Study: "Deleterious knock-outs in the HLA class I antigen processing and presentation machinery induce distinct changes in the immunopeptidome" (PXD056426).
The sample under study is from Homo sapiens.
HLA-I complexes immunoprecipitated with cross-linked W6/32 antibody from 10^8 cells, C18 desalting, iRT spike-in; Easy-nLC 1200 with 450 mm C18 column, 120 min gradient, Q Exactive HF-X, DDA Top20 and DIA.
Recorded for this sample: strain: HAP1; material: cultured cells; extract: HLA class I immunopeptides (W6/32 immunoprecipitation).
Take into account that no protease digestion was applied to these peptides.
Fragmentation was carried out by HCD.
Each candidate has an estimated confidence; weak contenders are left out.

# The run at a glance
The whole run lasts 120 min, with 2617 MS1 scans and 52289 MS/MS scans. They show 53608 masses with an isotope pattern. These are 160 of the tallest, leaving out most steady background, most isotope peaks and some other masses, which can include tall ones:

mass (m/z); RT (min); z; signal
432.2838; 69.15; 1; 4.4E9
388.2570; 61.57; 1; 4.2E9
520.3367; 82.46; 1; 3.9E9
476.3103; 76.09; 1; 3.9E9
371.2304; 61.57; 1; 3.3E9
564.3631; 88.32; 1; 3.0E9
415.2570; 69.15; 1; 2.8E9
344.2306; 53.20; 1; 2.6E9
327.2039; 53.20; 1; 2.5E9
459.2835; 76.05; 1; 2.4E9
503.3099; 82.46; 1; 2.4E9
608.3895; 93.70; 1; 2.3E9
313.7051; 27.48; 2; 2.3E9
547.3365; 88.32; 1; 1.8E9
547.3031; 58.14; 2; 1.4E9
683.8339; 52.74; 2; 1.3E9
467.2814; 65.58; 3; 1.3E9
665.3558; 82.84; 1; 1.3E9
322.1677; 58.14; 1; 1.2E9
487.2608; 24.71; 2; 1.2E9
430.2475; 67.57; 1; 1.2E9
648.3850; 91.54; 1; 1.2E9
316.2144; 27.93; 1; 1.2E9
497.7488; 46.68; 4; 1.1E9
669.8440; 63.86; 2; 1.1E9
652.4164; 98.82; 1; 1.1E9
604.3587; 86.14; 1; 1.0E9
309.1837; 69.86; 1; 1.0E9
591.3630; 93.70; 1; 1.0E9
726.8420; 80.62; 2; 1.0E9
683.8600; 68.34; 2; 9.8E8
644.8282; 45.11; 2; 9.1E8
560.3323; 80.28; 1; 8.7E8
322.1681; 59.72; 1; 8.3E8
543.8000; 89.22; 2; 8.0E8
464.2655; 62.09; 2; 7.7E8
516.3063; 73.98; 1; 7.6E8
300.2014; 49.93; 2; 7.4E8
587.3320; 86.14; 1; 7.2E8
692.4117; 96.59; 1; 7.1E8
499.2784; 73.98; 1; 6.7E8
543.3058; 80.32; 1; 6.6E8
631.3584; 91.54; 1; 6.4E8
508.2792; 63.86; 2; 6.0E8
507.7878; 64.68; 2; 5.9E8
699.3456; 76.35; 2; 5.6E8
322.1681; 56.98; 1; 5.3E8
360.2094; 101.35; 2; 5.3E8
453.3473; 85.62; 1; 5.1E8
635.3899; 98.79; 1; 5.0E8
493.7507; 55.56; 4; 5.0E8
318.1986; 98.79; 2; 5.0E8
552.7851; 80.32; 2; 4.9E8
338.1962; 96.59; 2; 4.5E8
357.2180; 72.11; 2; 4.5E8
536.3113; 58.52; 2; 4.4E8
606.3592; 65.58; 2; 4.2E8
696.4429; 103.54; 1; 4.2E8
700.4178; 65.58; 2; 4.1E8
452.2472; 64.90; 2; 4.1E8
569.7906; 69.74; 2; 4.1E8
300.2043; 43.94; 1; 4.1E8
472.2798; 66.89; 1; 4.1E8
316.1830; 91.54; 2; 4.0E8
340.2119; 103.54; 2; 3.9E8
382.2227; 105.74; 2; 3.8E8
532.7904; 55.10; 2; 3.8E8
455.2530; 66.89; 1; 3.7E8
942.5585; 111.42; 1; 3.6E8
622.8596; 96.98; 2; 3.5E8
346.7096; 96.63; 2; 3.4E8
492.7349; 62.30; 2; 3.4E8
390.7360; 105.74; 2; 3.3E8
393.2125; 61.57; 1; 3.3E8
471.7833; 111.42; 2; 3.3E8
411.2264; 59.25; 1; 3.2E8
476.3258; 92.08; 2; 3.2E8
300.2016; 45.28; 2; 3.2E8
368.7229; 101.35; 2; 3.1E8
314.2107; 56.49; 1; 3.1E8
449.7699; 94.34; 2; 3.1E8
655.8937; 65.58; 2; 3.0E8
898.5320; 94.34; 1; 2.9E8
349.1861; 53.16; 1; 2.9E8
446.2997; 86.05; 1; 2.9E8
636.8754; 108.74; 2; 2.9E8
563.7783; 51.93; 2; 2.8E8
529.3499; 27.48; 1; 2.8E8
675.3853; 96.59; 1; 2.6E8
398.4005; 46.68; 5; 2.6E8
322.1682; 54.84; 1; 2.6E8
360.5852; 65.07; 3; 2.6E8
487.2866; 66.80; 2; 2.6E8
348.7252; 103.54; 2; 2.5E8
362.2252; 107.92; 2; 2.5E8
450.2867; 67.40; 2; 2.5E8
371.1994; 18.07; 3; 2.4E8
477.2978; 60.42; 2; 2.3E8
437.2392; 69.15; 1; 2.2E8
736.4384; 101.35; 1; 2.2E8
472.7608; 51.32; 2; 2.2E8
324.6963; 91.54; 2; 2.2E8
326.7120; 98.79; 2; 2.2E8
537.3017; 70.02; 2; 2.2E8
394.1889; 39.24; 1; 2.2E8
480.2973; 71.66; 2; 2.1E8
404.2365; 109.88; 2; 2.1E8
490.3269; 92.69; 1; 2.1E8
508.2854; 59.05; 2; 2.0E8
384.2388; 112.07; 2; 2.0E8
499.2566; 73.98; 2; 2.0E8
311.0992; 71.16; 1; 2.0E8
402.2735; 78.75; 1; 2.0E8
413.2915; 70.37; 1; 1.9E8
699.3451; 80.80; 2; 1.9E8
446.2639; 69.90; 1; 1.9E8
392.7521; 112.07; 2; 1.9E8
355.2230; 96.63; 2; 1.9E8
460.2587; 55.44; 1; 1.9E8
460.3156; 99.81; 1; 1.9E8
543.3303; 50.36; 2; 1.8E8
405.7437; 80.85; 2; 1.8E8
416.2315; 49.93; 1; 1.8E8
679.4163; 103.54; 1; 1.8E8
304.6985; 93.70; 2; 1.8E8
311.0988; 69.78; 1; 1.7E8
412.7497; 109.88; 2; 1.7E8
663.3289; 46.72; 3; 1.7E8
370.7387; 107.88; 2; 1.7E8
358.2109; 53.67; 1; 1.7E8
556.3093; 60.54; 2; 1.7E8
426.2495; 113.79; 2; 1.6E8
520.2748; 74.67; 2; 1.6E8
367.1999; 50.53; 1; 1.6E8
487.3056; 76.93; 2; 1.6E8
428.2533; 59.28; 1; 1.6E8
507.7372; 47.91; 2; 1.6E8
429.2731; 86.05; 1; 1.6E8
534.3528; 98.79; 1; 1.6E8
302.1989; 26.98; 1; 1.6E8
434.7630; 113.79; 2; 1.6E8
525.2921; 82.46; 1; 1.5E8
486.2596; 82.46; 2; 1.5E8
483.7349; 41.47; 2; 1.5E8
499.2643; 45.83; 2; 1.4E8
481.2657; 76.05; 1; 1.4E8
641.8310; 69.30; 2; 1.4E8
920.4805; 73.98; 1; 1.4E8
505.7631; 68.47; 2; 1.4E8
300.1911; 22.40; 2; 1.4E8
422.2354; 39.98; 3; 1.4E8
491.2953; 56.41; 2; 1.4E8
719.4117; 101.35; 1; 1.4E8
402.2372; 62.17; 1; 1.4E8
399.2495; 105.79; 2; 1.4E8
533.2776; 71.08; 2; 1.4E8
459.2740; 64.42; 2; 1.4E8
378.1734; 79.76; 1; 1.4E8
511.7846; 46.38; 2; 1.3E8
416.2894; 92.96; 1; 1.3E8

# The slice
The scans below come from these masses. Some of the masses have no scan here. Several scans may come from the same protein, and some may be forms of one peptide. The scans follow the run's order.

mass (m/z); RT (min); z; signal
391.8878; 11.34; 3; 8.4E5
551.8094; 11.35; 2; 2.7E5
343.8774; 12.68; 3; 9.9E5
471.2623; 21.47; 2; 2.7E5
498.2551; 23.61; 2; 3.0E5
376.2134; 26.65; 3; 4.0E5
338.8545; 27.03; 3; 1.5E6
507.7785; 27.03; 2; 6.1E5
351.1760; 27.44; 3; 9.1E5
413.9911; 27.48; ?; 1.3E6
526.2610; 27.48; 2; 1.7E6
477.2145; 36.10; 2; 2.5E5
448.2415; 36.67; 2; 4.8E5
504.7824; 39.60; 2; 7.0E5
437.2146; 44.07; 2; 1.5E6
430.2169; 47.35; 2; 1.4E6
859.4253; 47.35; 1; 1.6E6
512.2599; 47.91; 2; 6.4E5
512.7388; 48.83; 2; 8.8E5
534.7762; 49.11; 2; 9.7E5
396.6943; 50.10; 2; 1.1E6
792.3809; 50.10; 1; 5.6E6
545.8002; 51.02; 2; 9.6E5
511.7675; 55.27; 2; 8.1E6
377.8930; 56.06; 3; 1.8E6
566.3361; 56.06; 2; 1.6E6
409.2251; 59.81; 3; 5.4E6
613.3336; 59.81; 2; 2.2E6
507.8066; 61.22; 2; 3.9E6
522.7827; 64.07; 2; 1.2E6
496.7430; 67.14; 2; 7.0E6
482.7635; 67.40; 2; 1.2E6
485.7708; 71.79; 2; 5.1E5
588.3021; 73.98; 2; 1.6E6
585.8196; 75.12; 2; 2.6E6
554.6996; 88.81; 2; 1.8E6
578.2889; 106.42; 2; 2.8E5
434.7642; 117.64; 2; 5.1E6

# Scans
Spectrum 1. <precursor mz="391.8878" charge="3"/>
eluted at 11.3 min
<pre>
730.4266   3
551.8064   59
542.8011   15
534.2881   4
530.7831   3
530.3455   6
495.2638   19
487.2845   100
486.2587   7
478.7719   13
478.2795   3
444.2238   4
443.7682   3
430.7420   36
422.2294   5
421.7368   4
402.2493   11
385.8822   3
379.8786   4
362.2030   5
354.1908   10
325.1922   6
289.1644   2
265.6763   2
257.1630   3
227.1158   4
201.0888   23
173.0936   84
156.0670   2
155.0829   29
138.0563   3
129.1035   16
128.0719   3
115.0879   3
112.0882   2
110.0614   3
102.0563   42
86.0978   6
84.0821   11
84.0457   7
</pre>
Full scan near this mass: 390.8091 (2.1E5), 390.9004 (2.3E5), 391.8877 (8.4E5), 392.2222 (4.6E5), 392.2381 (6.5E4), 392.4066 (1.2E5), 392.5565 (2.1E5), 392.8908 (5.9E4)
What each peak is: 402.25 y3+ +NRL; 530.35 y4+ +K; 265.68 y4++; 730.43 y6+ +AE; 443.77 y7++ +R; 487.28 y8++ +S; 325.19 y8+++; 551.81 y9++ +E; 201.09 b2+ +AE; 444.22 b4+ +SR; 257.16 y4-NH3++; 478.28 y8-H2O++; 478.77 y8-NH3++; 542.80 y9-H2O++; 173.09 a2+; 385.88 precursor-H2O+++; 84.05 immonium E-H2O; 84.08 immonium K-NH3; 86.10 immonium L/I; 102.06 immonium E; 112.09 immonium R-NH3
Top hit: AESRAEKNRL (99%)
From: Sulfhydryl oxidase 1 (QSOX1, O00391)

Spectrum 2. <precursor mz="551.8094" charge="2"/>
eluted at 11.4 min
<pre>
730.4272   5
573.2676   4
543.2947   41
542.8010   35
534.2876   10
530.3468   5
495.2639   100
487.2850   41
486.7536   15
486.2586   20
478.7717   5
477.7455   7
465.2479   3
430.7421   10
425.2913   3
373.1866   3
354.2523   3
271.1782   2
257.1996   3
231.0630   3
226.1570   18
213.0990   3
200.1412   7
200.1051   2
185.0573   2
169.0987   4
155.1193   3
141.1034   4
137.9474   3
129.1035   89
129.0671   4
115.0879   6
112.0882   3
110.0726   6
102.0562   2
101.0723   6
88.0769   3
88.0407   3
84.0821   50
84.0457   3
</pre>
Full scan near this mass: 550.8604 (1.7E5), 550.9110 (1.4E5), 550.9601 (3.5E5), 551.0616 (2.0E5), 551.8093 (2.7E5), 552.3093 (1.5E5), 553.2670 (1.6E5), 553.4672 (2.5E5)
Against scan 1, this peptide measures about 71.04 Da lighter. Recurring here: scan 1's y4+, y6+ and y8++. Shifted by that mass: that scan's b4+ to 373.19 (b3+ here).
What each peak is: 530.35 y4+; 730.43 y6+ +AE; 487.29 y8++ +SR; 373.19 b3+ +ESR; 573.27 b5+ +AE; 486.26 b8++ +KNR; 271.18 y2-NH3+; 478.77 y8-NH3++; 477.75 b8-NH3++; 102.06 a1+; 542.80 precursor-H2O++; 543.29 precursor-NH3++; 84.05 immonium E-H2O; 84.08 immonium K-NH3; 112.09 immonium R-NH3; 486.75 b8++ isotope
Top hit: ESRAEKNRL (99%)
From: Sulfhydryl oxidase 1 (QSOX1, O00391)

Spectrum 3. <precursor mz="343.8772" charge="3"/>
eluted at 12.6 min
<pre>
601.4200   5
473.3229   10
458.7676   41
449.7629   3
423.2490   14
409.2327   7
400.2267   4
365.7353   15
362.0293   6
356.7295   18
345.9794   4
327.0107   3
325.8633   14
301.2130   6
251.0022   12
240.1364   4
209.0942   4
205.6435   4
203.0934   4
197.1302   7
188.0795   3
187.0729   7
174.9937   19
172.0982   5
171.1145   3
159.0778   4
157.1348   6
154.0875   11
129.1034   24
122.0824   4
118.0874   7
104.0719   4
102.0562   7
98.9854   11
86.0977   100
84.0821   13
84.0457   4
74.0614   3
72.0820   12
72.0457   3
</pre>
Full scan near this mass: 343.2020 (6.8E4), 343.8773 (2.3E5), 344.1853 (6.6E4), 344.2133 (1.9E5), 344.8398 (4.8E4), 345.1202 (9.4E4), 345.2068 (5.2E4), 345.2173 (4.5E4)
What each peak is: 118.09 y1+ +V; 473.32 y4+ +ARK; 601.42 y5+ +K; 301.21 y5++; 365.74 y6++ +E; 423.25 y7++ +D; 458.77 y8++ +A; 356.73 y6-H2O++; 449.76 y8-H2O++; 157.13 a2+; 159.08 AD-CO internal; 187.07 AD internal; 72.08 immonium V; 84.05 immonium E-H2O; 84.08 immonium K-NH3; 86.10 immonium L/I; 102.06 immonium E
Top hit: IADEKARKV (99%)
From: Endogenous retrovirus group K member 7 Gag polyprotein (ERVK-7, P63130) (or a close relative)

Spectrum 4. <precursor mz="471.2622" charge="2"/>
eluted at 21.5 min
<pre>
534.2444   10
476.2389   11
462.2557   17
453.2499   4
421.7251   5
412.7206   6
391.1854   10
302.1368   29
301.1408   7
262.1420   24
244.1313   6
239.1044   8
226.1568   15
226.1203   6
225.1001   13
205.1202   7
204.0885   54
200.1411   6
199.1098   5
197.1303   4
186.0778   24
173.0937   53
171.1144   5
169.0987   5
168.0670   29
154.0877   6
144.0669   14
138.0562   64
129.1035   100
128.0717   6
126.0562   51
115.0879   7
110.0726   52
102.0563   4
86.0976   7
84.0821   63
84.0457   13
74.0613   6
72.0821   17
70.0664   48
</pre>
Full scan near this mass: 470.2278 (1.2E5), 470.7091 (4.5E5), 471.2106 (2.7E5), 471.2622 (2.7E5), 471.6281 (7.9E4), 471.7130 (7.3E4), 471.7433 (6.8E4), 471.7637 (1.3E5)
What each peak is: 205.12 y2+ +SV; 476.24 y5+ +PSS; 225.10 b2+ +HS; 412.72 b8++; 462.26 precursor-H2O++; 70.07 immonium P; 72.08 immonium V; 84.08 immonium K-NH3; 86.10 immonium L/I; 110.07 immonium H
Top hit: HSIKPSSSV (99%)
From: GREB1-like protein (GREB1L, Q9C091)

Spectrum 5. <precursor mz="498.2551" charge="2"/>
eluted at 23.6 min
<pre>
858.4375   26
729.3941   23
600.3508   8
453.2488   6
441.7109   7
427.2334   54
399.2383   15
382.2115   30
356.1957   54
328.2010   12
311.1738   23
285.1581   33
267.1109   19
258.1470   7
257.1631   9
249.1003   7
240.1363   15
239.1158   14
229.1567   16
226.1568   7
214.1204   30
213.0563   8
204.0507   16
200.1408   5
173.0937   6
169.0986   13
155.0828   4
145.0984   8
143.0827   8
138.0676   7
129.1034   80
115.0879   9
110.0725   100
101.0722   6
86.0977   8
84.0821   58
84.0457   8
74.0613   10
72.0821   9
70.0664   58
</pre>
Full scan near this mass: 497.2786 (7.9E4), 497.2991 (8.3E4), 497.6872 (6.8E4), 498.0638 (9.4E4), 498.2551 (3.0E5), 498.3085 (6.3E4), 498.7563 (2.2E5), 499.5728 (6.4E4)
What each peak is: 229.16 y2+ +PL; 600.35 y6+; 729.39 y7+ +E; 858.44 y8+ +E; 267.11 b2+ +HE; 356.20 y7-H2O++; 249.10 b2-H2O+; 239.12 a2+; 70.07 immonium P; 84.05 immonium E-H2O; 86.10 immonium L/I; 110.07 immonium H
Top hit: HEEGRASPL (99%)
From: (E3-independent) E2 ubiquitin-conjugating enzyme (UBE2O, Q9C0C9)

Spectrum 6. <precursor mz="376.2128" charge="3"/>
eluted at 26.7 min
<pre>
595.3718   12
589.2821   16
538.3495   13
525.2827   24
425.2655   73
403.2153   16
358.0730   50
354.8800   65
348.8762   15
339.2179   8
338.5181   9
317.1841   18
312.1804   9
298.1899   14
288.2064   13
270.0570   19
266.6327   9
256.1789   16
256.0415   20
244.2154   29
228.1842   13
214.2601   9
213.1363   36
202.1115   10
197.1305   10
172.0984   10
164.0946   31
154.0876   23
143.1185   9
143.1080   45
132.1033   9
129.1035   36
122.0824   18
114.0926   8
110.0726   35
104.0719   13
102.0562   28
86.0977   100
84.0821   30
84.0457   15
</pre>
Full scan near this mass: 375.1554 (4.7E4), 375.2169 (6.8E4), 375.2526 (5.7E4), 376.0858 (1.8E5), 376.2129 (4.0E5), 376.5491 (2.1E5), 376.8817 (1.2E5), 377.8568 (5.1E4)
What each peak is: 132.10 y1+ +L; 288.21 y2+ +R; 425.27 y3+ +H; 213.14 y3++; 538.35 y4+ +L; 595.37 y5+ +G; 298.19 y5++; 256.18 b2+ +RV; 403.22 b3+ +M[Oxidation]; 202.11 b3++; 266.63 b4++ +E; 589.28 b5+ +G; 114.09 y1-H2O+; 339.22 b3-CH4SO+; 525.28 b5-CH4SO+; 228.18 a2+; 354.88 precursor-CH4SO+++; 84.05 immonium E-H2O; 86.10 immonium L/I; 102.06 immonium E; 110.07 immonium H
Top hit: RVM[Oxidation]EGLHRL (99%)
From: UDP-glucose:glycoprotein glucosyltransferase 1 (UGGT1, Q9NYU2)

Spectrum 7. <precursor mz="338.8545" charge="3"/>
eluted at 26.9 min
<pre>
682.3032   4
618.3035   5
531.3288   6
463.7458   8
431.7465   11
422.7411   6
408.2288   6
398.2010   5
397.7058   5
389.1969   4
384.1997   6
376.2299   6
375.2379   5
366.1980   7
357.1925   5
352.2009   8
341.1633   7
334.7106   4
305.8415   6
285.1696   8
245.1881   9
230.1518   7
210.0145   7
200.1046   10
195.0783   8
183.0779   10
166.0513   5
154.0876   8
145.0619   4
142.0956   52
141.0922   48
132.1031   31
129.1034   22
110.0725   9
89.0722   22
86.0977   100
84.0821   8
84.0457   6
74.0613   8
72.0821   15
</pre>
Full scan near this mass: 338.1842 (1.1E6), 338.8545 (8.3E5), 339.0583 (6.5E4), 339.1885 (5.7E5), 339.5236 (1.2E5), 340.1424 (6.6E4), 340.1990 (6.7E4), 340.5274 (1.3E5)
What each peak is: 132.10 y1+ +L; 245.19 y2+ +I; 334.71 y6++; 408.23 y7++ +M[Oxidation]; 200.10 b2+ +AQ; 376.23 y7-CH4SO++; 463.75 y8-NH3++; 183.08 b2-NH3+; 74.06 immonium T; 84.05 immonium Q-NH3; 84.08 immonium K-NH3; 86.10 immonium L/I; 110.07 immonium H
Top hit: AQM[Oxidation]GHTKIL (99%)
From: Ankyrin repeat and SOCS box protein 3 (ASB3, Q9Y575)

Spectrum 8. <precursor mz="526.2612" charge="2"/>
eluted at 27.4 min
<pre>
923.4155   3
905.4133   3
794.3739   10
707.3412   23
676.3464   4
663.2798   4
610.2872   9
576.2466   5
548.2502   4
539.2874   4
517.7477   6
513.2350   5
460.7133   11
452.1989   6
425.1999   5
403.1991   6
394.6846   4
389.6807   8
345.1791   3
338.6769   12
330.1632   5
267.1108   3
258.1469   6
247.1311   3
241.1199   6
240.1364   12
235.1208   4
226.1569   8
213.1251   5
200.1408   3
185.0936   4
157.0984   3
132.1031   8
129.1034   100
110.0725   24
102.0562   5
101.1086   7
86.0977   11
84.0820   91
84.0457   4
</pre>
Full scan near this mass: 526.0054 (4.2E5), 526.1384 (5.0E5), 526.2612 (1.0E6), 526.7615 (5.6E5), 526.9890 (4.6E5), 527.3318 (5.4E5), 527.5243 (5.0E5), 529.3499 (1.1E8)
What each peak is: 132.10 y1+ +L; 247.13 y2+ +D; 513.24 y4+ +HE; 610.29 y5+ +P; 707.34 y6+ +P; 794.37 y7+ +S; 923.42 y8+ +E; 258.15 b2+ +KE; 345.18 b3+ +S; 539.29 b5+ +PP; 676.35 b6+ +H; 338.68 b6++; 403.20 b7++ +E; 460.71 b8++ +D; 905.41 y8-H2O+; 240.14 b2-H2O+; 241.12 b2-NH3+; 330.16 b6-NH3++; 394.68 b7-NH3++; 452.20 b8-NH3++; 101.11 a1+; 517.75 precursor-NH3++; 157.10 SP-CO internal; 185.09 SP internal; 235.12 PH internal; 267.11 HE internal; 576.25 PPHED internal; 84.05 immonium E-H2O; 84.08 immonium K-NH3; 86.10 immonium L/I; 102.06 immonium E; 110.07 immonium H
Top hit: KESPPHEDL (99%)
From: Cytosolic carboxypeptidase 1 (AGTPBP1, Q9UPW5)

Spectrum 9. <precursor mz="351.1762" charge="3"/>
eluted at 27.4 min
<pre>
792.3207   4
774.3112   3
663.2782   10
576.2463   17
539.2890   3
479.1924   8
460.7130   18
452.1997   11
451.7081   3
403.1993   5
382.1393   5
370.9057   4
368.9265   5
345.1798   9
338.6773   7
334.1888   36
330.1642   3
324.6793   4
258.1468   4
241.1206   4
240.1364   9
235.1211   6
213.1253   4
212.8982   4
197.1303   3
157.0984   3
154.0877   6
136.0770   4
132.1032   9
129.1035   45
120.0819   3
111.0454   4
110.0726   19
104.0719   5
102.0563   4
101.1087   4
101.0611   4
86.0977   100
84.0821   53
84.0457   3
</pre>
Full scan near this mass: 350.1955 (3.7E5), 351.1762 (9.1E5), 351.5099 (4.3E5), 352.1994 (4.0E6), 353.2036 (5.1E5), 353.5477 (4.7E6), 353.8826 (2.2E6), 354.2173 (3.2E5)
The same neutral mass as scan 8, in a different charge state and at about the same time. The peaks in common include that scan's b2+, b3+, b5+, b6++, b7++, b8++ and y1+.
What each peak is: 132.10 y1+ +L; 258.15 b2+ +KE; 345.18 b3+ +S; 539.29 b5+ +PP; 338.68 b6++ +H; 403.20 b7++ +E; 460.71 b8++ +D; 240.14 b2-H2O+; 241.12 b2-NH3+; 330.16 b6-NH3++; 451.71 b8-H2O++; 452.20 b8-NH3++; 101.11 a1+; 235.12 PH internal; 382.14 HED internal; 479.19 PHED internal; 576.25 PPHED internal; 84.05 immonium E-H2O; 84.08 immonium K-NH3; 86.10 immonium L/I; 102.06 immonium E; 110.07 immonium H
Top hit: KESPPHEDL (99%)
From: Cytosolic carboxypeptidase 1 (AGTPBP1, Q9UPW5)

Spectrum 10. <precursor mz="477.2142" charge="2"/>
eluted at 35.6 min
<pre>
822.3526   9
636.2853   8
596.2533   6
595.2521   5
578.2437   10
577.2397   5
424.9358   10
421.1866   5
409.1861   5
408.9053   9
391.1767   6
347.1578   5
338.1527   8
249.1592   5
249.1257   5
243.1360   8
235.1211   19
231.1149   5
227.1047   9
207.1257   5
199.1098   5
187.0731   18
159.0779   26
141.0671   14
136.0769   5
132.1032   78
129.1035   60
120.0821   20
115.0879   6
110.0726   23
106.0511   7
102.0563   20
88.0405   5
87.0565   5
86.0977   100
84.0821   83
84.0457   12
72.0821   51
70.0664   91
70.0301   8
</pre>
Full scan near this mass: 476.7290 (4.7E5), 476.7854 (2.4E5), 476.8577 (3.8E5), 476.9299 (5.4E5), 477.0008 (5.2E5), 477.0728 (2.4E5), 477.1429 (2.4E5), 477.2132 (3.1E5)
What each peak is: none made
Top hit: none found

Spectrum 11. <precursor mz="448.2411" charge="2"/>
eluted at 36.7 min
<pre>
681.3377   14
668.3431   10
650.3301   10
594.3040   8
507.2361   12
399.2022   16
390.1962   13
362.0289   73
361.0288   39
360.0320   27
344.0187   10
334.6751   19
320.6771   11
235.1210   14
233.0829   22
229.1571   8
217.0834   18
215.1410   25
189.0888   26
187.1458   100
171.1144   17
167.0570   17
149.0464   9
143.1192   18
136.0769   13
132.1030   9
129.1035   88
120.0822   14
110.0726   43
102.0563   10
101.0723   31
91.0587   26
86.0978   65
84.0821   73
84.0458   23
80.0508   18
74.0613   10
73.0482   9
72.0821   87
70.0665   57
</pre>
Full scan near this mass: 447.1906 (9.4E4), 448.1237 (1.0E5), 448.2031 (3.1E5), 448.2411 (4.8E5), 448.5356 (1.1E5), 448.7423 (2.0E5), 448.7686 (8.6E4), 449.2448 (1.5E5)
What each peak is: 594.30 y6+; 681.34 y7+ +S; 215.14 b2+ +TL; 650.33 b6+; 74.06 a1+; 187.15 a2+; 70.07 immonium P; 72.08 immonium V; 86.10 immonium L/I; 110.07 immonium H
Top hit: TLSPNHAGV (90%)
From: Histone-lysine N-methyltransferase EHMT2 (EHMT2, Q96KQ7)

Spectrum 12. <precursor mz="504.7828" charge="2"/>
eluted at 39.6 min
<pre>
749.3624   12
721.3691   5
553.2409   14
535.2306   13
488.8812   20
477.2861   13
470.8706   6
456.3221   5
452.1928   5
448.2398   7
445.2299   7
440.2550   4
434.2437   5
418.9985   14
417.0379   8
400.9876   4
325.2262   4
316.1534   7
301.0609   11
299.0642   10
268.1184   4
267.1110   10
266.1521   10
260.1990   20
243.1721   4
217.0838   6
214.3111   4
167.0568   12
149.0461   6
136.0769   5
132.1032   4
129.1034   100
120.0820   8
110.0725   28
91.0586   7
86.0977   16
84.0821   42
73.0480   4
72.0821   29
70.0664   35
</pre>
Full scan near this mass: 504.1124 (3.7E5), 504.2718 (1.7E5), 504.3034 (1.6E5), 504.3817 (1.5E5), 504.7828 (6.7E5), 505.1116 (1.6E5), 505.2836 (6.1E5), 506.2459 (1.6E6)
What each peak is: 132.10 y1+ +L; 260.20 y2+ +K; 456.32 y4+ +PV; 267.11 b2+ +HE; 452.19 b4+ +NA; 553.24 b5+ +T; 749.36 b7+ +PV; 243.17 y2-NH3+; 535.23 b5-H2O+; 268.12 b5-H2O++; 721.37 a7+; 325.23 PVK internal; 70.07 immonium P; 72.08 immonium V; 84.08 immonium K-NH3; 86.10 immonium L/I; 110.07 immonium H
Top hit: HENATPVKL (99%)
From: WD repeat and FYVE domain-containing protein 3 (WDFY3, Q8IZQ1)

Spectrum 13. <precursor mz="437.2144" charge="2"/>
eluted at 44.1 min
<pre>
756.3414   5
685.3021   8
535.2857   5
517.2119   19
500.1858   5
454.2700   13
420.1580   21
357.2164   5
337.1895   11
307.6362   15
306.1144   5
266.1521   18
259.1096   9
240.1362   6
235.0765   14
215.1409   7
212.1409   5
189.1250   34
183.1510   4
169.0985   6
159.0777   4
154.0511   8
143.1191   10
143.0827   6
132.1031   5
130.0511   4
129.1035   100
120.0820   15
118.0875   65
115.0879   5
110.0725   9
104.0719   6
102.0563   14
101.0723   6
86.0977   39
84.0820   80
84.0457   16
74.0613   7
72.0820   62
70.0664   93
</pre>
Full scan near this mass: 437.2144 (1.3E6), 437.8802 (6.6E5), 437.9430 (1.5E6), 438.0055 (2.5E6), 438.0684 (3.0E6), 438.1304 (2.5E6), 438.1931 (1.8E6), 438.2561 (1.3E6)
What each peak is: 118.09 y1+ +V; 189.13 y2+ +A; 357.22 y4+ +PA; 454.27 y5+ +P; 235.08 b2+ +SM[Oxidation]; 306.11 b3+ +A; 420.16 b4+ +N; 517.21 b5+ +P; 685.30 b7+ +PA; 756.34 b8+ +A; 500.19 b5-NH3+; 115.09 AA-CO internal; 143.08 AA internal; 169.10 PA internal; 240.14 PAA internal; 266.15 PPA internal; 337.19 PPAA internal; 70.07 immonium P; 72.08 immonium V
Top hit: SM[Oxidation]ANPPAAV (99%)
From: Cytoplasmic dynein 1 heavy chain 1 (DYNC1H1, Q14204)

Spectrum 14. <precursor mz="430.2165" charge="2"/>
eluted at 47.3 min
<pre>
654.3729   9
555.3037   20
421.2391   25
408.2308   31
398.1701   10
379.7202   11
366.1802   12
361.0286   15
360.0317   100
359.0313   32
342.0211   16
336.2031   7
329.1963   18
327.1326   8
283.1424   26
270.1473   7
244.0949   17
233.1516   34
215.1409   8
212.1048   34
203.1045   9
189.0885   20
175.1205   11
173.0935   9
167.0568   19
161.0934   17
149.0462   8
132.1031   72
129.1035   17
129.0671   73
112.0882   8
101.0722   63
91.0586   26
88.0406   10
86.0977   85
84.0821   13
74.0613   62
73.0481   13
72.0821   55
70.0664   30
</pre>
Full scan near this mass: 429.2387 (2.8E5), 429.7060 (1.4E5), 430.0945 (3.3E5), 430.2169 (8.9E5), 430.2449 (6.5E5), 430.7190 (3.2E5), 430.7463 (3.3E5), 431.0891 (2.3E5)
What each peak is: 132.10 y1+ +L; 233.15 y2+ +T; 129.07 b2+ +GA; 244.09 b3+ +D; 215.14 y2-H2O+; 101.07 a2+; 283.14 PNA internal; 327.13 DPN internal; 398.17 ADPN internal; 70.07 immonium P; 74.06 immonium T; 86.10 immonium L/I; 88.04 immonium D
Top hit: GADPNATTL (99%)
From: Ankyrin repeat and SOCS box protein 3 (ASB3, Q9Y575)

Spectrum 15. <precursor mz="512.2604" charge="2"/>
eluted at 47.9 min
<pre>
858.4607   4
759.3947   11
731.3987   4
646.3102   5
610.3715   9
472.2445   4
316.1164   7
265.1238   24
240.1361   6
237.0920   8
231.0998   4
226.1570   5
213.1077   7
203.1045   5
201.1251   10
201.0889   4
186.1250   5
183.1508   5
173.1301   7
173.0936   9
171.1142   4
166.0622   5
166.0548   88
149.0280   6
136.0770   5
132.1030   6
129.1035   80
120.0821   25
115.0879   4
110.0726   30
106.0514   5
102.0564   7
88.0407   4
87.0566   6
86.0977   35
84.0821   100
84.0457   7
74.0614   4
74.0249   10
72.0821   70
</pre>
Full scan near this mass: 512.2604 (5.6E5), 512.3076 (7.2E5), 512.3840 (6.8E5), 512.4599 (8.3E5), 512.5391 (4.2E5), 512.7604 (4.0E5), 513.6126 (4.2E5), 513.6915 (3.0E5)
What each peak is: 166.05 y1+ +M[Oxidation]; 265.12 y2+ +V; 472.24 b4+; 646.31 b6+ +SS; 759.39 b7+ +I; 858.46 b8+ +V; 201.13 y2-CH4SO+; 240.14 b2-H2O+; 731.40 a7+; 72.08 immonium V; 84.05 immonium E-H2O; 84.08 immonium K-NH3; 86.10 immonium L/I; 88.04 immonium D; 102.06 immonium E
Top hit: KEDVSSIVM[Oxidation] (90%); else LSDATASIVM[Oxidation] (5%)
From: Nesprin-1 (SYNE1, Q8NF91)

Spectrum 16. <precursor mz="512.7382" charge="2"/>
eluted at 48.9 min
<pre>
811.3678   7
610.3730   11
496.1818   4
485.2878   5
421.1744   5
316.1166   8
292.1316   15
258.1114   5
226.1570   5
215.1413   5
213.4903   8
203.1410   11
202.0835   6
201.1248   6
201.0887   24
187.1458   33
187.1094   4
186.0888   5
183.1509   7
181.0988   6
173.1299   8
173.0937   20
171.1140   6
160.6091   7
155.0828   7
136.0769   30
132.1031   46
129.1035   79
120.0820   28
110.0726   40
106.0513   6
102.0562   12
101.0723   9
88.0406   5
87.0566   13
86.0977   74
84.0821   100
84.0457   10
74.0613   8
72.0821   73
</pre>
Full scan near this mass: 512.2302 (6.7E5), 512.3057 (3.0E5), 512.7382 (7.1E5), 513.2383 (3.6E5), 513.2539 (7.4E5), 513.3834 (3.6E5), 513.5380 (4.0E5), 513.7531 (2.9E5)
What each peak is: 132.10 y1+ +L; 203.14 y2+ +A; 201.09 b2+ +AE; 173.09 a2+; 421.17 EYQ internal; 84.05 immonium E-H2O; 86.10 immonium L/I; 87.06 immonium N; 101.07 immonium Q; 102.06 immonium E; 136.08 immonium Y
Top hit: AEYQESNAL (90%)
From: Phosphoribosylformylglycinamidine synthase (PFAS, O15067)

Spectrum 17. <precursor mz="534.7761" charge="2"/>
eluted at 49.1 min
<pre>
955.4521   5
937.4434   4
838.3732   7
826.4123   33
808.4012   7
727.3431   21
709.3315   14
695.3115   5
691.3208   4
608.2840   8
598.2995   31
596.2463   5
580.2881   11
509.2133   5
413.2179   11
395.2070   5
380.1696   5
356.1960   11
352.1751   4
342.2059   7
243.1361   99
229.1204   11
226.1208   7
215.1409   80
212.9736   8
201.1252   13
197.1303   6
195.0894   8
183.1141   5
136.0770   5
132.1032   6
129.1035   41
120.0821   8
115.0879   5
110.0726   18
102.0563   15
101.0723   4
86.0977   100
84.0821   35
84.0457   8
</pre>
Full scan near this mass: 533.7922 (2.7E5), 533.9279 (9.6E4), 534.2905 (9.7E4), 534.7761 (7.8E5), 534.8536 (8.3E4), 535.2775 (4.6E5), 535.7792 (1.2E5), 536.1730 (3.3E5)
What each peak is: 132.10 y1+ +L; 598.30 y5+; 356.20 y6++ +L; 826.41 y7+ +D; 243.14 b2+ +EL; 937.44 b8+; 580.29 y5-H2O+; 808.40 y7-H2O+; 102.06 a1+; 215.14 a2+; 183.11 LS-H2O internal; 201.13 LS internal; 229.12 LD internal; 342.21 LDL internal; 380.17 HNQ internal; 84.05 immonium E-H2O; 86.10 immonium L/I; 101.07 immonium Q; 110.07 immonium H
Top hit: ELDLSHNQL (45%); else ELDLSHNQI (45%)
From: Transforming growth factor beta activator LRRC33 (NRROS, Q86YC3) (or a close relative)

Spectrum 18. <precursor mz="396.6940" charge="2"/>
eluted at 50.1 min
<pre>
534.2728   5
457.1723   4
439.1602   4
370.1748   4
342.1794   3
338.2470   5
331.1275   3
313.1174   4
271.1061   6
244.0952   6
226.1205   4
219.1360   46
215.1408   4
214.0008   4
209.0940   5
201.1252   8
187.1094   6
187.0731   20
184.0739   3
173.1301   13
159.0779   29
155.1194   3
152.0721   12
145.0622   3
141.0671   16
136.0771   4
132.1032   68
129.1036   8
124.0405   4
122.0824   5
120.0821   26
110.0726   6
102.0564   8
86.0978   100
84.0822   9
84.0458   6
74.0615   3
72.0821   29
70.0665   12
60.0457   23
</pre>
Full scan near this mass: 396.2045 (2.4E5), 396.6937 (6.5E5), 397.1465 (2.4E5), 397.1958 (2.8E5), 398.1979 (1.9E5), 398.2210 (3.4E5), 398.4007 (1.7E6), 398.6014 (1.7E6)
What each peak is: 132.10 y1+ +L; 219.14 y2+ +S; 187.07 b2+ +GE; 244.10 b3+ +G; 331.13 b4+ +S; 201.13 y2-H2O+; 313.12 b4-H2O+; 457.17 b6-H2O+; 159.08 a2+; 145.06 GS internal; 187.11 SV internal; 60.05 immonium S; 72.08 immonium V; 84.05 immonium E-H2O; 86.10 immonium L/I; 102.06 immonium E
Top hit: GEGSGSVSL (99%)
From: Tumor necrosis factor ligand superfamily member 9 (TNFSF9, P41273)

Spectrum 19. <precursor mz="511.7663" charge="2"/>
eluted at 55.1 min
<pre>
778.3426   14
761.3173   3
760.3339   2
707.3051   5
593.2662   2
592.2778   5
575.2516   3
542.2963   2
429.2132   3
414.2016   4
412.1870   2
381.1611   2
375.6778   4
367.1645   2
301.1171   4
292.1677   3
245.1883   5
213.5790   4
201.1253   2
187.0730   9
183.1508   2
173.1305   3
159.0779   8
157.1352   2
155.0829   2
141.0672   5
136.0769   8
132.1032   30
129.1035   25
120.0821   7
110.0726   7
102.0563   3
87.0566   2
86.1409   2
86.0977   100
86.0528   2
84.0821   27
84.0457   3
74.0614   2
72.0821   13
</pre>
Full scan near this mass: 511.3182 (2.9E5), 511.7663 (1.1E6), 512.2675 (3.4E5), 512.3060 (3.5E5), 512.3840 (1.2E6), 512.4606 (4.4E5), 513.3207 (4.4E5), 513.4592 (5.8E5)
What each peak is: 132.10 y1+ +L; 245.19 y2+ +L; 187.07 b2+ +GE; 593.27 b5+ +YKD; 707.31 b6+ +N; 778.34 b7+ +A; 575.25 b5-H2O+; 760.33 b7-H2O+; 761.32 b7-NH3+; 381.16 b7-NH3++; 159.08 a2+; 292.17 YK internal; 301.12 DNA internal; 414.20 DNAL internal; 429.21 KDNA internal; 84.05 immonium E-H2O; 84.08 immonium K-NH3; 86.10 immonium L/I; 87.06 immonium N; 102.06 immonium E; 136.08 immonium Y
Top hit: GEYKDNALL (99%)
From: Syntaxin-binding protein 1 (STXBP1, P61764)

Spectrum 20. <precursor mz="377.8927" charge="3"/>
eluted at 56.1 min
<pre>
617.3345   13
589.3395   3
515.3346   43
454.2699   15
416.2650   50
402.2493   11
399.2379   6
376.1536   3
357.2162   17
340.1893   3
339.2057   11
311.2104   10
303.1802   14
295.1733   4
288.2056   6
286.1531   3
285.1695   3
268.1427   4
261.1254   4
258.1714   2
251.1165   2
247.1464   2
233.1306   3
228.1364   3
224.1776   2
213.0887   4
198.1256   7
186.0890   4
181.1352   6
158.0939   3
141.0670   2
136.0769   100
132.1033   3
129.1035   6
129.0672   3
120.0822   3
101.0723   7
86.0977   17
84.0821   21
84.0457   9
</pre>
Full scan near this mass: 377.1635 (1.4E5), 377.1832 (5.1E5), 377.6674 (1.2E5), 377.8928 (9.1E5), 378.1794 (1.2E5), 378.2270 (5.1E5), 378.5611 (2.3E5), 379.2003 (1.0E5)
What each peak is: 132.10 y1+ +L; 288.21 y2+ +R; 416.27 y3+ +Q; 515.33 y4+ +V; 258.17 y4++; 357.22 b3+ +KLD; 454.27 b4+ +P; 617.33 b5+ +Y; 399.24 y3-NH3+; 224.18 b2-H2O+; 339.21 b3-H2O+; 340.19 b3-NH3+; 589.34 a5+; 213.09 DP internal; 228.14 VQ internal; 233.13 PY-CO internal; 261.13 PY internal; 285.17 QR internal; 376.15 DPY internal; 84.05 immonium Q-NH3; 84.08 immonium K-NH3; 86.10 immonium L/I; 101.07 immonium Q; 136.08 immonium Y
Top hit: KLDPYVQRL (99%)
From: Cytoplasmic dynein 1 heavy chain 1 (DYNC1H1, Q14204)

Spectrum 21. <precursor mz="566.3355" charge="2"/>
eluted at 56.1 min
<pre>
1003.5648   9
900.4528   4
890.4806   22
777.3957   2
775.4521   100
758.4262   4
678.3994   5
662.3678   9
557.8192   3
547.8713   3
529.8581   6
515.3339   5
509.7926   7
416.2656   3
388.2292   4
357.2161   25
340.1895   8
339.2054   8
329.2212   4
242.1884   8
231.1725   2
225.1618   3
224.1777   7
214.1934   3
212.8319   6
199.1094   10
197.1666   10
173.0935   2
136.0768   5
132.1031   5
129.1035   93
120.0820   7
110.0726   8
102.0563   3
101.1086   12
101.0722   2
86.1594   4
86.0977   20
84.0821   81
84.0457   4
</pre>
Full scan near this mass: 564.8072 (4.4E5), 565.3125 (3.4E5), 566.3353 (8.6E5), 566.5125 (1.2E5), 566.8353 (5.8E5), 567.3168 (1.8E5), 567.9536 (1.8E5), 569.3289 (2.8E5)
The same neutral mass as scan 20, at another charge and at about the same time. The peaks in common include scan 20's b3+, y1+, y3+ and y4+.
What each peak is: 132.10 y1+ +L; 416.27 y3+ +QR; 515.33 y4+ +V; 678.40 y5+ +Y; 775.45 y6+ +P; 388.23 y6++; 890.48 y7+ +D; 1003.56 y8+ +L; 242.19 b2+ +KL; 357.22 b3+ +D; 758.43 y6-NH3+; 224.18 b2-H2O+; 225.16 b2-NH3+; 339.21 b3-H2O+; 340.19 b3-NH3+; 101.11 a1+; 214.19 a2+; 329.22 a3+; 557.82 precursor-NH3++; 84.05 immonium Q-NH3; 84.08 immonium K-NH3; 86.10 immonium L/I; 101.07 immonium Q; 136.08 immonium Y
Top hit: KLDPYVQRL (99%)
From: Cytoplasmic dynein 1 heavy chain 1 (DYNC1H1, Q14204)

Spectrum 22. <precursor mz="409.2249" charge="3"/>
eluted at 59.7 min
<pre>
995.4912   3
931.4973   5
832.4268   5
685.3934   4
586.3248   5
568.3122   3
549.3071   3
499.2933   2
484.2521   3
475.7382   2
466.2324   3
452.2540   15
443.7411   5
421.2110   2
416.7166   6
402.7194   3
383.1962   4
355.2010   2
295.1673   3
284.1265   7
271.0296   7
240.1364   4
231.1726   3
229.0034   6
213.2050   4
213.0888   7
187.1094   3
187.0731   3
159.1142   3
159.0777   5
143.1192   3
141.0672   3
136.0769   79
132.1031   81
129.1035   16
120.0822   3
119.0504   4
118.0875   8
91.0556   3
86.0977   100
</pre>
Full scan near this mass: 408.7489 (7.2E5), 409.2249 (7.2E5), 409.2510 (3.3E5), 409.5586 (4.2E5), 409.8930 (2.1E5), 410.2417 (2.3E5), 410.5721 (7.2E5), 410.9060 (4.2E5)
What each peak is: 132.10 y1+ +L; 295.17 y2+ +Y; 549.31 b4+; 832.43 b7+ +PDA; 416.72 b7++; 931.50 b8+ +V; 240.14 b2-H2O+; 159.08 DA-CO internal; 187.07 DA internal; 213.09 PD internal; 284.13 PDA internal; 383.20 PDAV internal; 421.21 EKY internal; 86.10 immonium L/I; 136.08 immonium Y
Top hit: KEKYPDAVYL (90%)
From: Centromere protein P (CENPP, Q6IPU0)

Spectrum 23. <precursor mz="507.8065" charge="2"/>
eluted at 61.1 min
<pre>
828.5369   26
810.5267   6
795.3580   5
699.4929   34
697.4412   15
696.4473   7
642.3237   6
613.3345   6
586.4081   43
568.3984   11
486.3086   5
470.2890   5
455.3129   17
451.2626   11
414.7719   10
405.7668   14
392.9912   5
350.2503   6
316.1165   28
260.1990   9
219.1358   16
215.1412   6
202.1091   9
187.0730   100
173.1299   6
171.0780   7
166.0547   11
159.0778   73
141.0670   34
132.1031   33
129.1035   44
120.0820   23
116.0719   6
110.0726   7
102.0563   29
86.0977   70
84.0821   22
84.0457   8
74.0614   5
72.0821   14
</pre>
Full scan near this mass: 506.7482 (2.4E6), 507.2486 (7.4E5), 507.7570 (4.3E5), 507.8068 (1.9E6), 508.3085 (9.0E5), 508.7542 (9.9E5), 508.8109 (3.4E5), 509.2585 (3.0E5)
What each peak is: 132.10 y1+ +L; 260.20 y2+ +K; 586.41 y5+ +GRL; 699.49 y6+ +L; 350.25 y6++; 828.54 y7+ +E; 414.77 y7++; 187.07 b2+ +GE; 316.12 b3+ +E; 642.32 b6+ +LGR; 810.53 y7-H2O+; 405.77 y7-H2O++; 470.29 y8-H2O++; 159.08 a2+; 455.31 GRLK internal; 84.05 immonium E-H2O; 84.08 immonium K-NH3; 86.10 immonium L/I; 102.06 immonium E
Top hit: GEELGRLKL (99%)
From: 26S proteasome non-ATPase regulatory subunit 8 (PSMD8, P48556)

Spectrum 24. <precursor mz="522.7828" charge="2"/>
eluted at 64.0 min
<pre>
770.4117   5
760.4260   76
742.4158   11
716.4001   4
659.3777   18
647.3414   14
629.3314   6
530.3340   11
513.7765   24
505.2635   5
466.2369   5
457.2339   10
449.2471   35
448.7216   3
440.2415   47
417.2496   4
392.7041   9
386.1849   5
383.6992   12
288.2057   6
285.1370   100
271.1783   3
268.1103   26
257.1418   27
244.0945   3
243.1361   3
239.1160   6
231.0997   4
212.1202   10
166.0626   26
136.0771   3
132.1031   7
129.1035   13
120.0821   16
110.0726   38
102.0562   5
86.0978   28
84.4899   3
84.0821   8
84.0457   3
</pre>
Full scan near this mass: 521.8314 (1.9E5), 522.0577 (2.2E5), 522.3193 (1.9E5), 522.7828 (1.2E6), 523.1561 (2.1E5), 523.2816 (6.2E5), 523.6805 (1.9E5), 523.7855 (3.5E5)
What each peak is: 132.10 y1+ +L; 288.21 y2+ +R; 417.25 y3+ +E; 530.33 y4+ +L; 659.38 y5+ +E; 760.43 y6+ +T; 449.25 y7++ +H; 285.14 b2+ +FH; 386.18 b3+ +T; 457.23 b7++; 271.18 y2-NH3+; 742.42 y6-H2O+; 440.24 y7-H2O++; 448.72 b7-NH3++; 257.14 a2+; 513.78 precursor-H2O++; 231.10 TE internal; 239.12 HT internal; 243.14 EL internal; 84.05 immonium E-H2O; 86.10 immonium L/I; 102.06 immonium E; 110.07 immonium H; 120.08 immonium F
Top hit: FHTELERL (99%)
From: 26S proteasome non-ATPase regulatory subunit 8 (PSMD8, P48556)

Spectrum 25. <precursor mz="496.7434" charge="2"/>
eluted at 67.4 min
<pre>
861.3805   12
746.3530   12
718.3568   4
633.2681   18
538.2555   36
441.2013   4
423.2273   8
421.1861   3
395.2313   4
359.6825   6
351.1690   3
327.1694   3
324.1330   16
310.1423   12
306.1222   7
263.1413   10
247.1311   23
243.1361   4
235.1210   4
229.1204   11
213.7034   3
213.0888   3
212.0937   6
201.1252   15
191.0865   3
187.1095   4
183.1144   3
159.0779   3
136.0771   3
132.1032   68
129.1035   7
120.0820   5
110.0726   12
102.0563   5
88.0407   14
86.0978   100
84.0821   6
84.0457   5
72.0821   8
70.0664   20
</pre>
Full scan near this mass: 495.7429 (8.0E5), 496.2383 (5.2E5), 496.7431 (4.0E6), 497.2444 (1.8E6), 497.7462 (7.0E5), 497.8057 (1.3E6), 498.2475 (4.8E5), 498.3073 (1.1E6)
What each peak is: 132.10 y1+ +L; 247.13 y2+ +D; 324.13 b3+ +GEH; 421.19 b4+ +P; 633.27 b6+ +PD; 746.35 b7+ +L; 861.38 b8+ +D; 229.12 y2-H2O+; 306.12 b3-H2O+; 159.08 a2+; 718.36 a7+; 213.09 PD internal; 235.12 HP internal; 310.14 PPD internal; 423.23 PPDL internal; 441.20 PDLD internal; 538.26 PPDLD internal; 70.07 immonium P; 84.05 immonium E-H2O; 86.10 immonium L/I; 88.04 immonium D; 102.06 immonium E; 110.07 immonium H
Top hit: GEHPPDLDL (99%)
From: Phosphoribosylformylglycinamidine synthase (PFAS, O15067)

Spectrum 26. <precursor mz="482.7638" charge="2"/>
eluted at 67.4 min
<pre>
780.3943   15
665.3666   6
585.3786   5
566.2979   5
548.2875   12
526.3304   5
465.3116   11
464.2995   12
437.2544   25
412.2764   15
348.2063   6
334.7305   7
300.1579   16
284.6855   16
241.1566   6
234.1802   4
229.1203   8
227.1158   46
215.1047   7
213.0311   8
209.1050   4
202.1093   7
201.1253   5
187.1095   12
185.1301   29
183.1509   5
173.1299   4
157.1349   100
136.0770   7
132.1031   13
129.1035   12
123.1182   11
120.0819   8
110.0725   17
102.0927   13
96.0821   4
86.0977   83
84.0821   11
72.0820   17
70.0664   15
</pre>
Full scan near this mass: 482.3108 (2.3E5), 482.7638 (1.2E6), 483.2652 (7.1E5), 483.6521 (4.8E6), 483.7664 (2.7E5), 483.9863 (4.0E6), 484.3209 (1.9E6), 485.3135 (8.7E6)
What each peak is: 227.12 y2+ +HA; 437.25 y4+ +PI; 566.30 y5+ +E; 665.37 y6+ +V; 780.39 y7+ +D; 185.13 b2+ +AL; 300.16 b3+ +D; 209.11 y2-H2O+; 548.29 y5-H2O+; 157.13 a2+; 187.11 DV-CO internal; 201.13 LD-CO internal; 215.10 DV internal; 229.12 LD internal; 348.21 PIH internal; 70.07 immonium P; 72.08 immonium V; 86.10 immonium L/I; 110.07 immonium H
Top hit: ALDVEPIHA (99%)
From: Striatin-4 (STRN4, Q9NRL3)

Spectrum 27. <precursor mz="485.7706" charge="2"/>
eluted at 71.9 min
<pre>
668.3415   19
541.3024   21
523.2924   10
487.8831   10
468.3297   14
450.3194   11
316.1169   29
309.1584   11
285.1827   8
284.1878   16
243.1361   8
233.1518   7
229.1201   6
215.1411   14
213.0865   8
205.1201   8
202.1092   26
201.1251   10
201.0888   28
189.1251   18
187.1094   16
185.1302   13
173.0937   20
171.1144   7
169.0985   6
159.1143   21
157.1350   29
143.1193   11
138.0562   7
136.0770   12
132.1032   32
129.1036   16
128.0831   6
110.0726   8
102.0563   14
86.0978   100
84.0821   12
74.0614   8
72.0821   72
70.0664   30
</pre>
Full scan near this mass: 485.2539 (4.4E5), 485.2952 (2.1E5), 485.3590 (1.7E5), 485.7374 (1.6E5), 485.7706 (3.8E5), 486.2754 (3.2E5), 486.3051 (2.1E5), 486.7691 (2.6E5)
What each peak is: 132.10 y1+ +L; 233.15 y2+ +T; 229.12 y4++ +SH; 187.11 b2+ +VS; 215.14 y2-H2O+; 169.10 b2-H2O+; 159.11 a2+; 72.08 immonium V; 74.06 immonium T; 86.10 immonium L/I; 110.07 immonium H
Top hit: VSVDISHTL (99%)
From: Superkiller complex protein 8 (SKIC8, Q9GZS3)

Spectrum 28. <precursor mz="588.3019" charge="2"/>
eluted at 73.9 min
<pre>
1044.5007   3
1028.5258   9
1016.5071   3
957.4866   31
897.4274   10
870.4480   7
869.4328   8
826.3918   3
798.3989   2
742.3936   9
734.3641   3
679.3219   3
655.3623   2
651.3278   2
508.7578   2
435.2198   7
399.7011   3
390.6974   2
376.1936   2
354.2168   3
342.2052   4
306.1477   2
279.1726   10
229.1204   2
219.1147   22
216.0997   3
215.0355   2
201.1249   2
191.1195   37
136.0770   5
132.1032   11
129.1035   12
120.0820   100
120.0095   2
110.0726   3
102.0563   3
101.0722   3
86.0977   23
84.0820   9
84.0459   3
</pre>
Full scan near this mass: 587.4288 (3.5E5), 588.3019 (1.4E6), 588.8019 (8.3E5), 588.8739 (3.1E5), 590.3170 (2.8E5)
What each peak is: 132.10 y1+ +L; 279.17 y2+ +F; 655.36 y5+ +RGY; 742.39 y6+ +S; 870.45 y7+ +Q; 957.49 y8+ +S; 1028.53 y9+ +A; 219.11 b2+ +FA; 306.15 b3+ +S; 734.36 b7+; 897.43 b8+ +Y; 1044.50 b9+ +F; 191.12 a2+; 869.43 a8+; 1016.51 a9+; 216.10 SQ internal; 84.05 immonium Q-NH3; 86.10 immonium L/I; 101.07 immonium Q; 120.08 immonium F; 136.08 immonium Y
Top hit: FASQSRGYFL (99%)
From: Neuromedin-U (NMU, P48645)

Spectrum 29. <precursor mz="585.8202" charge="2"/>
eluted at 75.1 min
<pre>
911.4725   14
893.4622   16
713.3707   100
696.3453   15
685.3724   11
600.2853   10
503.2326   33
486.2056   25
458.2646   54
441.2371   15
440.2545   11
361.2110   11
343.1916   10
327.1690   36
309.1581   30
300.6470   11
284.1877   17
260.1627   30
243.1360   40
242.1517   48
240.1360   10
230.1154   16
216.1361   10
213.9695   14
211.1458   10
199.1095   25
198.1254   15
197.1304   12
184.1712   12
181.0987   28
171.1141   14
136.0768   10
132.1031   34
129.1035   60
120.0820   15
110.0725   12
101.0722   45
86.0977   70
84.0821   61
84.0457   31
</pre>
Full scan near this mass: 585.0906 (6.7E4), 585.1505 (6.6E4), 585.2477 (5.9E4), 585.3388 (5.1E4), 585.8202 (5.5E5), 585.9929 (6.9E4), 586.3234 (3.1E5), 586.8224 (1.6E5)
What each peak is: 132.10 y1+ +L; 260.16 y2+ +Q; 361.21 y3+ +T; 458.26 y4+ +P; 503.23 b4+; 600.29 b5+ +P; 300.65 b5++; 713.37 b6+ +L; 911.47 b8+ +PT; 242.15 y2-H2O+; 243.14 y2-NH3+; 440.25 y4-H2O+; 441.24 y4-NH3+; 240.14 b2-H2O+; 486.21 b4-NH3+; 696.35 b6-NH3+; 893.46 b8-H2O+; 685.37 a6+; 171.11 PT-CO internal; 181.10 PT-H2O internal; 199.11 PT internal; 211.15 PL internal; 230.12 TQ internal; 309.16 PTQ-H2O internal; 327.17 PTQ internal; 84.05 immonium E-H2O; 84.08 immonium K-NH3; 86.10 immonium L/I; 101.07 immonium Q
Top hit: KEMNPLPTQL (99%)
From: Hormonally up-regulated neu tumor-associated kinase (HUNK, P57058)

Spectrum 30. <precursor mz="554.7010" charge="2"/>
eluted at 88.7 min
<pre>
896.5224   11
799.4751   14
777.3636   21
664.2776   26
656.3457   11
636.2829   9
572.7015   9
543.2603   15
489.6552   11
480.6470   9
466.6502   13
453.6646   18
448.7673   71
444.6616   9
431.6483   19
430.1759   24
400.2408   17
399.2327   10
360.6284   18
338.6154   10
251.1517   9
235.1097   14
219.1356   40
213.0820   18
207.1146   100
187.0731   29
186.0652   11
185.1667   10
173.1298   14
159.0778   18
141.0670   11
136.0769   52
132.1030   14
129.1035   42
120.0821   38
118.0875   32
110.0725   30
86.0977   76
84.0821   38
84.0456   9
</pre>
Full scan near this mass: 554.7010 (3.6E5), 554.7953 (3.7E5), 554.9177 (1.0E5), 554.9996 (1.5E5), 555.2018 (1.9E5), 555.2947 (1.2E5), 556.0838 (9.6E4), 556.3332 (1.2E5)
What each peak is: none made
Top hit: none found

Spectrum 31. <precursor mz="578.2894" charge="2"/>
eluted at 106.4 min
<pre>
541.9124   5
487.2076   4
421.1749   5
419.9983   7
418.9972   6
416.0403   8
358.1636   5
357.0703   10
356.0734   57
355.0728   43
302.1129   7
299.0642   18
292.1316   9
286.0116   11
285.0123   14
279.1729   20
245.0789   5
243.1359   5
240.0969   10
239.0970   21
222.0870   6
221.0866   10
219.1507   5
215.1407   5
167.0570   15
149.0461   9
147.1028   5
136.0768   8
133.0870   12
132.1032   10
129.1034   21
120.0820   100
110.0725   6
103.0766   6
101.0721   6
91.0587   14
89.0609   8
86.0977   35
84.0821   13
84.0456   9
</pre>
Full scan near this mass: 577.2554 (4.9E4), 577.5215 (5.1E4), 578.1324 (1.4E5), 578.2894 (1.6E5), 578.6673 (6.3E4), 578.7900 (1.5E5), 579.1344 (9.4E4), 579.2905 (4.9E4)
What each peak is: 132.10 y1+ +L; 279.17 y2+ +F; 243.14 b2+ +IE; 358.16 b3+ +D; 487.21 b4+ +E; 215.14 a2+; 421.17 EYQ internal; 84.05 immonium E-H2O; 86.10 immonium L/I; 101.07 immonium Q; 120.08 immonium F; 136.08 immonium Y
Top hit: IEDEYQVFL (99%)
From: Actin-binding protein IPP (IPP, Q9Y573)

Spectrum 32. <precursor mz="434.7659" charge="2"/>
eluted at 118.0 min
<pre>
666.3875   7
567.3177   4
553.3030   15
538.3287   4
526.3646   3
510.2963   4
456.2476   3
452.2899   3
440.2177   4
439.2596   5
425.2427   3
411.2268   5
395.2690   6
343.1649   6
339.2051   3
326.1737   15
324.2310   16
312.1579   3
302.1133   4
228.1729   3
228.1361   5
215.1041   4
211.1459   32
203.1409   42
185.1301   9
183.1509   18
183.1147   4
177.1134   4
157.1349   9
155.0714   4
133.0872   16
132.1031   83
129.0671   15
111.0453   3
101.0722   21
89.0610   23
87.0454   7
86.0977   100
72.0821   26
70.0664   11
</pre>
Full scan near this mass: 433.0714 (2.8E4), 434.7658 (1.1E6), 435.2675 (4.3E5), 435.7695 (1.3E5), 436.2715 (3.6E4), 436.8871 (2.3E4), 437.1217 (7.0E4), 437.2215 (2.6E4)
What each peak is: 132.10 y1+ +L; 203.14 y2+ +A; 526.36 y5+ +PLL; 129.07 b2+ +GA; 228.14 b3+ +V; 343.16 b4+ +D; 440.22 b5+ +P; 553.30 b6+ +L; 666.39 b7+ +L; 185.13 y2-H2O+; 101.07 a2+; 183.15 PL-CO internal; 211.15 PL internal; 215.10 VD internal; 312.16 VDP internal; 324.23 PLL internal; 326.17 DPL internal; 395.27 PLLA internal; 425.24 VDPL internal; 439.26 DPLL internal; 70.07 immonium P; 72.08 immonium V; 86.10 immonium L/I
Top hit: GAVDPLLAL (99%)
From: Importin subunit alpha-1 (KPNA2, P52292)

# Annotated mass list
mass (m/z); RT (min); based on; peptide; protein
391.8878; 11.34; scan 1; AESRAEKNRL; QSOX1
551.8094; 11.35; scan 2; ESRAEKNRL; QSOX1
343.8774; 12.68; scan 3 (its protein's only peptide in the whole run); IADEKARKV; ERVK-7 (or a close relative) (rests on one peptide)
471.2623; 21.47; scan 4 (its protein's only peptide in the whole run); HSIKPSSSV; GREB1L (rests on one peptide)
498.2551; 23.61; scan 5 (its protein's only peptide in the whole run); HEEGRASPL; UBE2O (rests on one peptide)
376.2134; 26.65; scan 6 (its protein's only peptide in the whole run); RVM[Oxidation]EGLHRL; UGGT1 (rests on one peptide)
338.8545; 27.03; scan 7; AQM[Oxidation]GHTKIL; ASB3
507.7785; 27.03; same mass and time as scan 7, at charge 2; AQM[Oxidation]GHTKIL; ASB3
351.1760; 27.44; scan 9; KESPPHEDL; AGTPBP1
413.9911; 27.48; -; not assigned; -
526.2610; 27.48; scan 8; KESPPHEDL; AGTPBP1
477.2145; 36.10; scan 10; not assigned; -
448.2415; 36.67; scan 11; TLSPNHAGV; EHMT2
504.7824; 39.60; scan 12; HENATPVKL; WDFY3
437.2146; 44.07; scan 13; SM[Oxidation]ANPPAAV; DYNC1H1
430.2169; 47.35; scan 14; GADPNATTL; ASB3
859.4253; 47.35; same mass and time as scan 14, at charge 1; GADPNATTL; ASB3
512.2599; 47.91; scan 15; KEDVSSIVM[Oxidation]; SYNE1
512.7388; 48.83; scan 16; AEYQESNAL; PFAS
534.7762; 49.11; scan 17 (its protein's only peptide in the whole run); ELDLSHNQL (I or L uncertain); NRROS (or a close relative) (rests on one peptide)
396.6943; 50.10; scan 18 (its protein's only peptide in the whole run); GEGSGSVSL; TNFSF9 (rests on one peptide)
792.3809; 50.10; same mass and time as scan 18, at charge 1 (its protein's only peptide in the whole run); GEGSGSVSL; TNFSF9 (rests on one peptide)
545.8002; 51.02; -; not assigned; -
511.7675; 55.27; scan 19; GEYKDNALL; STXBP1
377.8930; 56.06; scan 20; KLDPYVQRL; DYNC1H1
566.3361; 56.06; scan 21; KLDPYVQRL; DYNC1H1
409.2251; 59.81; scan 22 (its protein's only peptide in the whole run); KEKYPDAVYL; CENPP (rests on one peptide)
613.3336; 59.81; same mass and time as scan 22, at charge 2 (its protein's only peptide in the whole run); KEKYPDAVYL; CENPP (rests on one peptide)
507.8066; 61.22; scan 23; GEELGRLKL; PSMD8
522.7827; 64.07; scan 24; FHTELERL; PSMD8
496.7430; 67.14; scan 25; GEHPPDLDL; PFAS
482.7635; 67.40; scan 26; ALDVEPIHA; STRN4
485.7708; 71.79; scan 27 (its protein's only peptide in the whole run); VSVDISHTL; SKIC8 (rests on one peptide)
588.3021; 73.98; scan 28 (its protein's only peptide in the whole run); FASQSRGYFL; NMU (rests on one peptide)
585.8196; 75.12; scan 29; KEMNPLPTQL; HUNK
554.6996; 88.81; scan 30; not assigned; -
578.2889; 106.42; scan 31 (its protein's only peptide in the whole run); IEDEYQVFL; IPP (rests on one peptide)
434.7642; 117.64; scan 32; GAVDPLLAL; KPNA2

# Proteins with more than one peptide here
- Scans 1 and 2: 2 peptides of Sulfhydryl oxidase 1 (QSOX1, O00391). These scans cover residues 653-662 of its 747 residues.
- Scans 7 and 14: 2 peptides of Ankyrin repeat and SOCS box protein 3 (ASB3, Q9Y575). These scans cover residues 102-110 and 255-263 of its 518 residues.
- Scans 13, 20 and 21: 2 peptides of Cytoplasmic dynein 1 heavy chain 1 (DYNC1H1, Q14204). These scans cover residues 828-836 and 3309-3317 of its 4646 residues.
- Scans 16 and 25: 2 peptides of Phosphoribosylformylglycinamidine synthase (PFAS, O15067). These scans cover residues 557-565 and 876-884 of its 1338 residues.
- Scans 23 and 24: 2 peptides of 26S proteasome non-ATPase regulatory subunit 8 (PSMD8, P48556). These scans cover residues 113-121 and 208-215 of its 350 residues.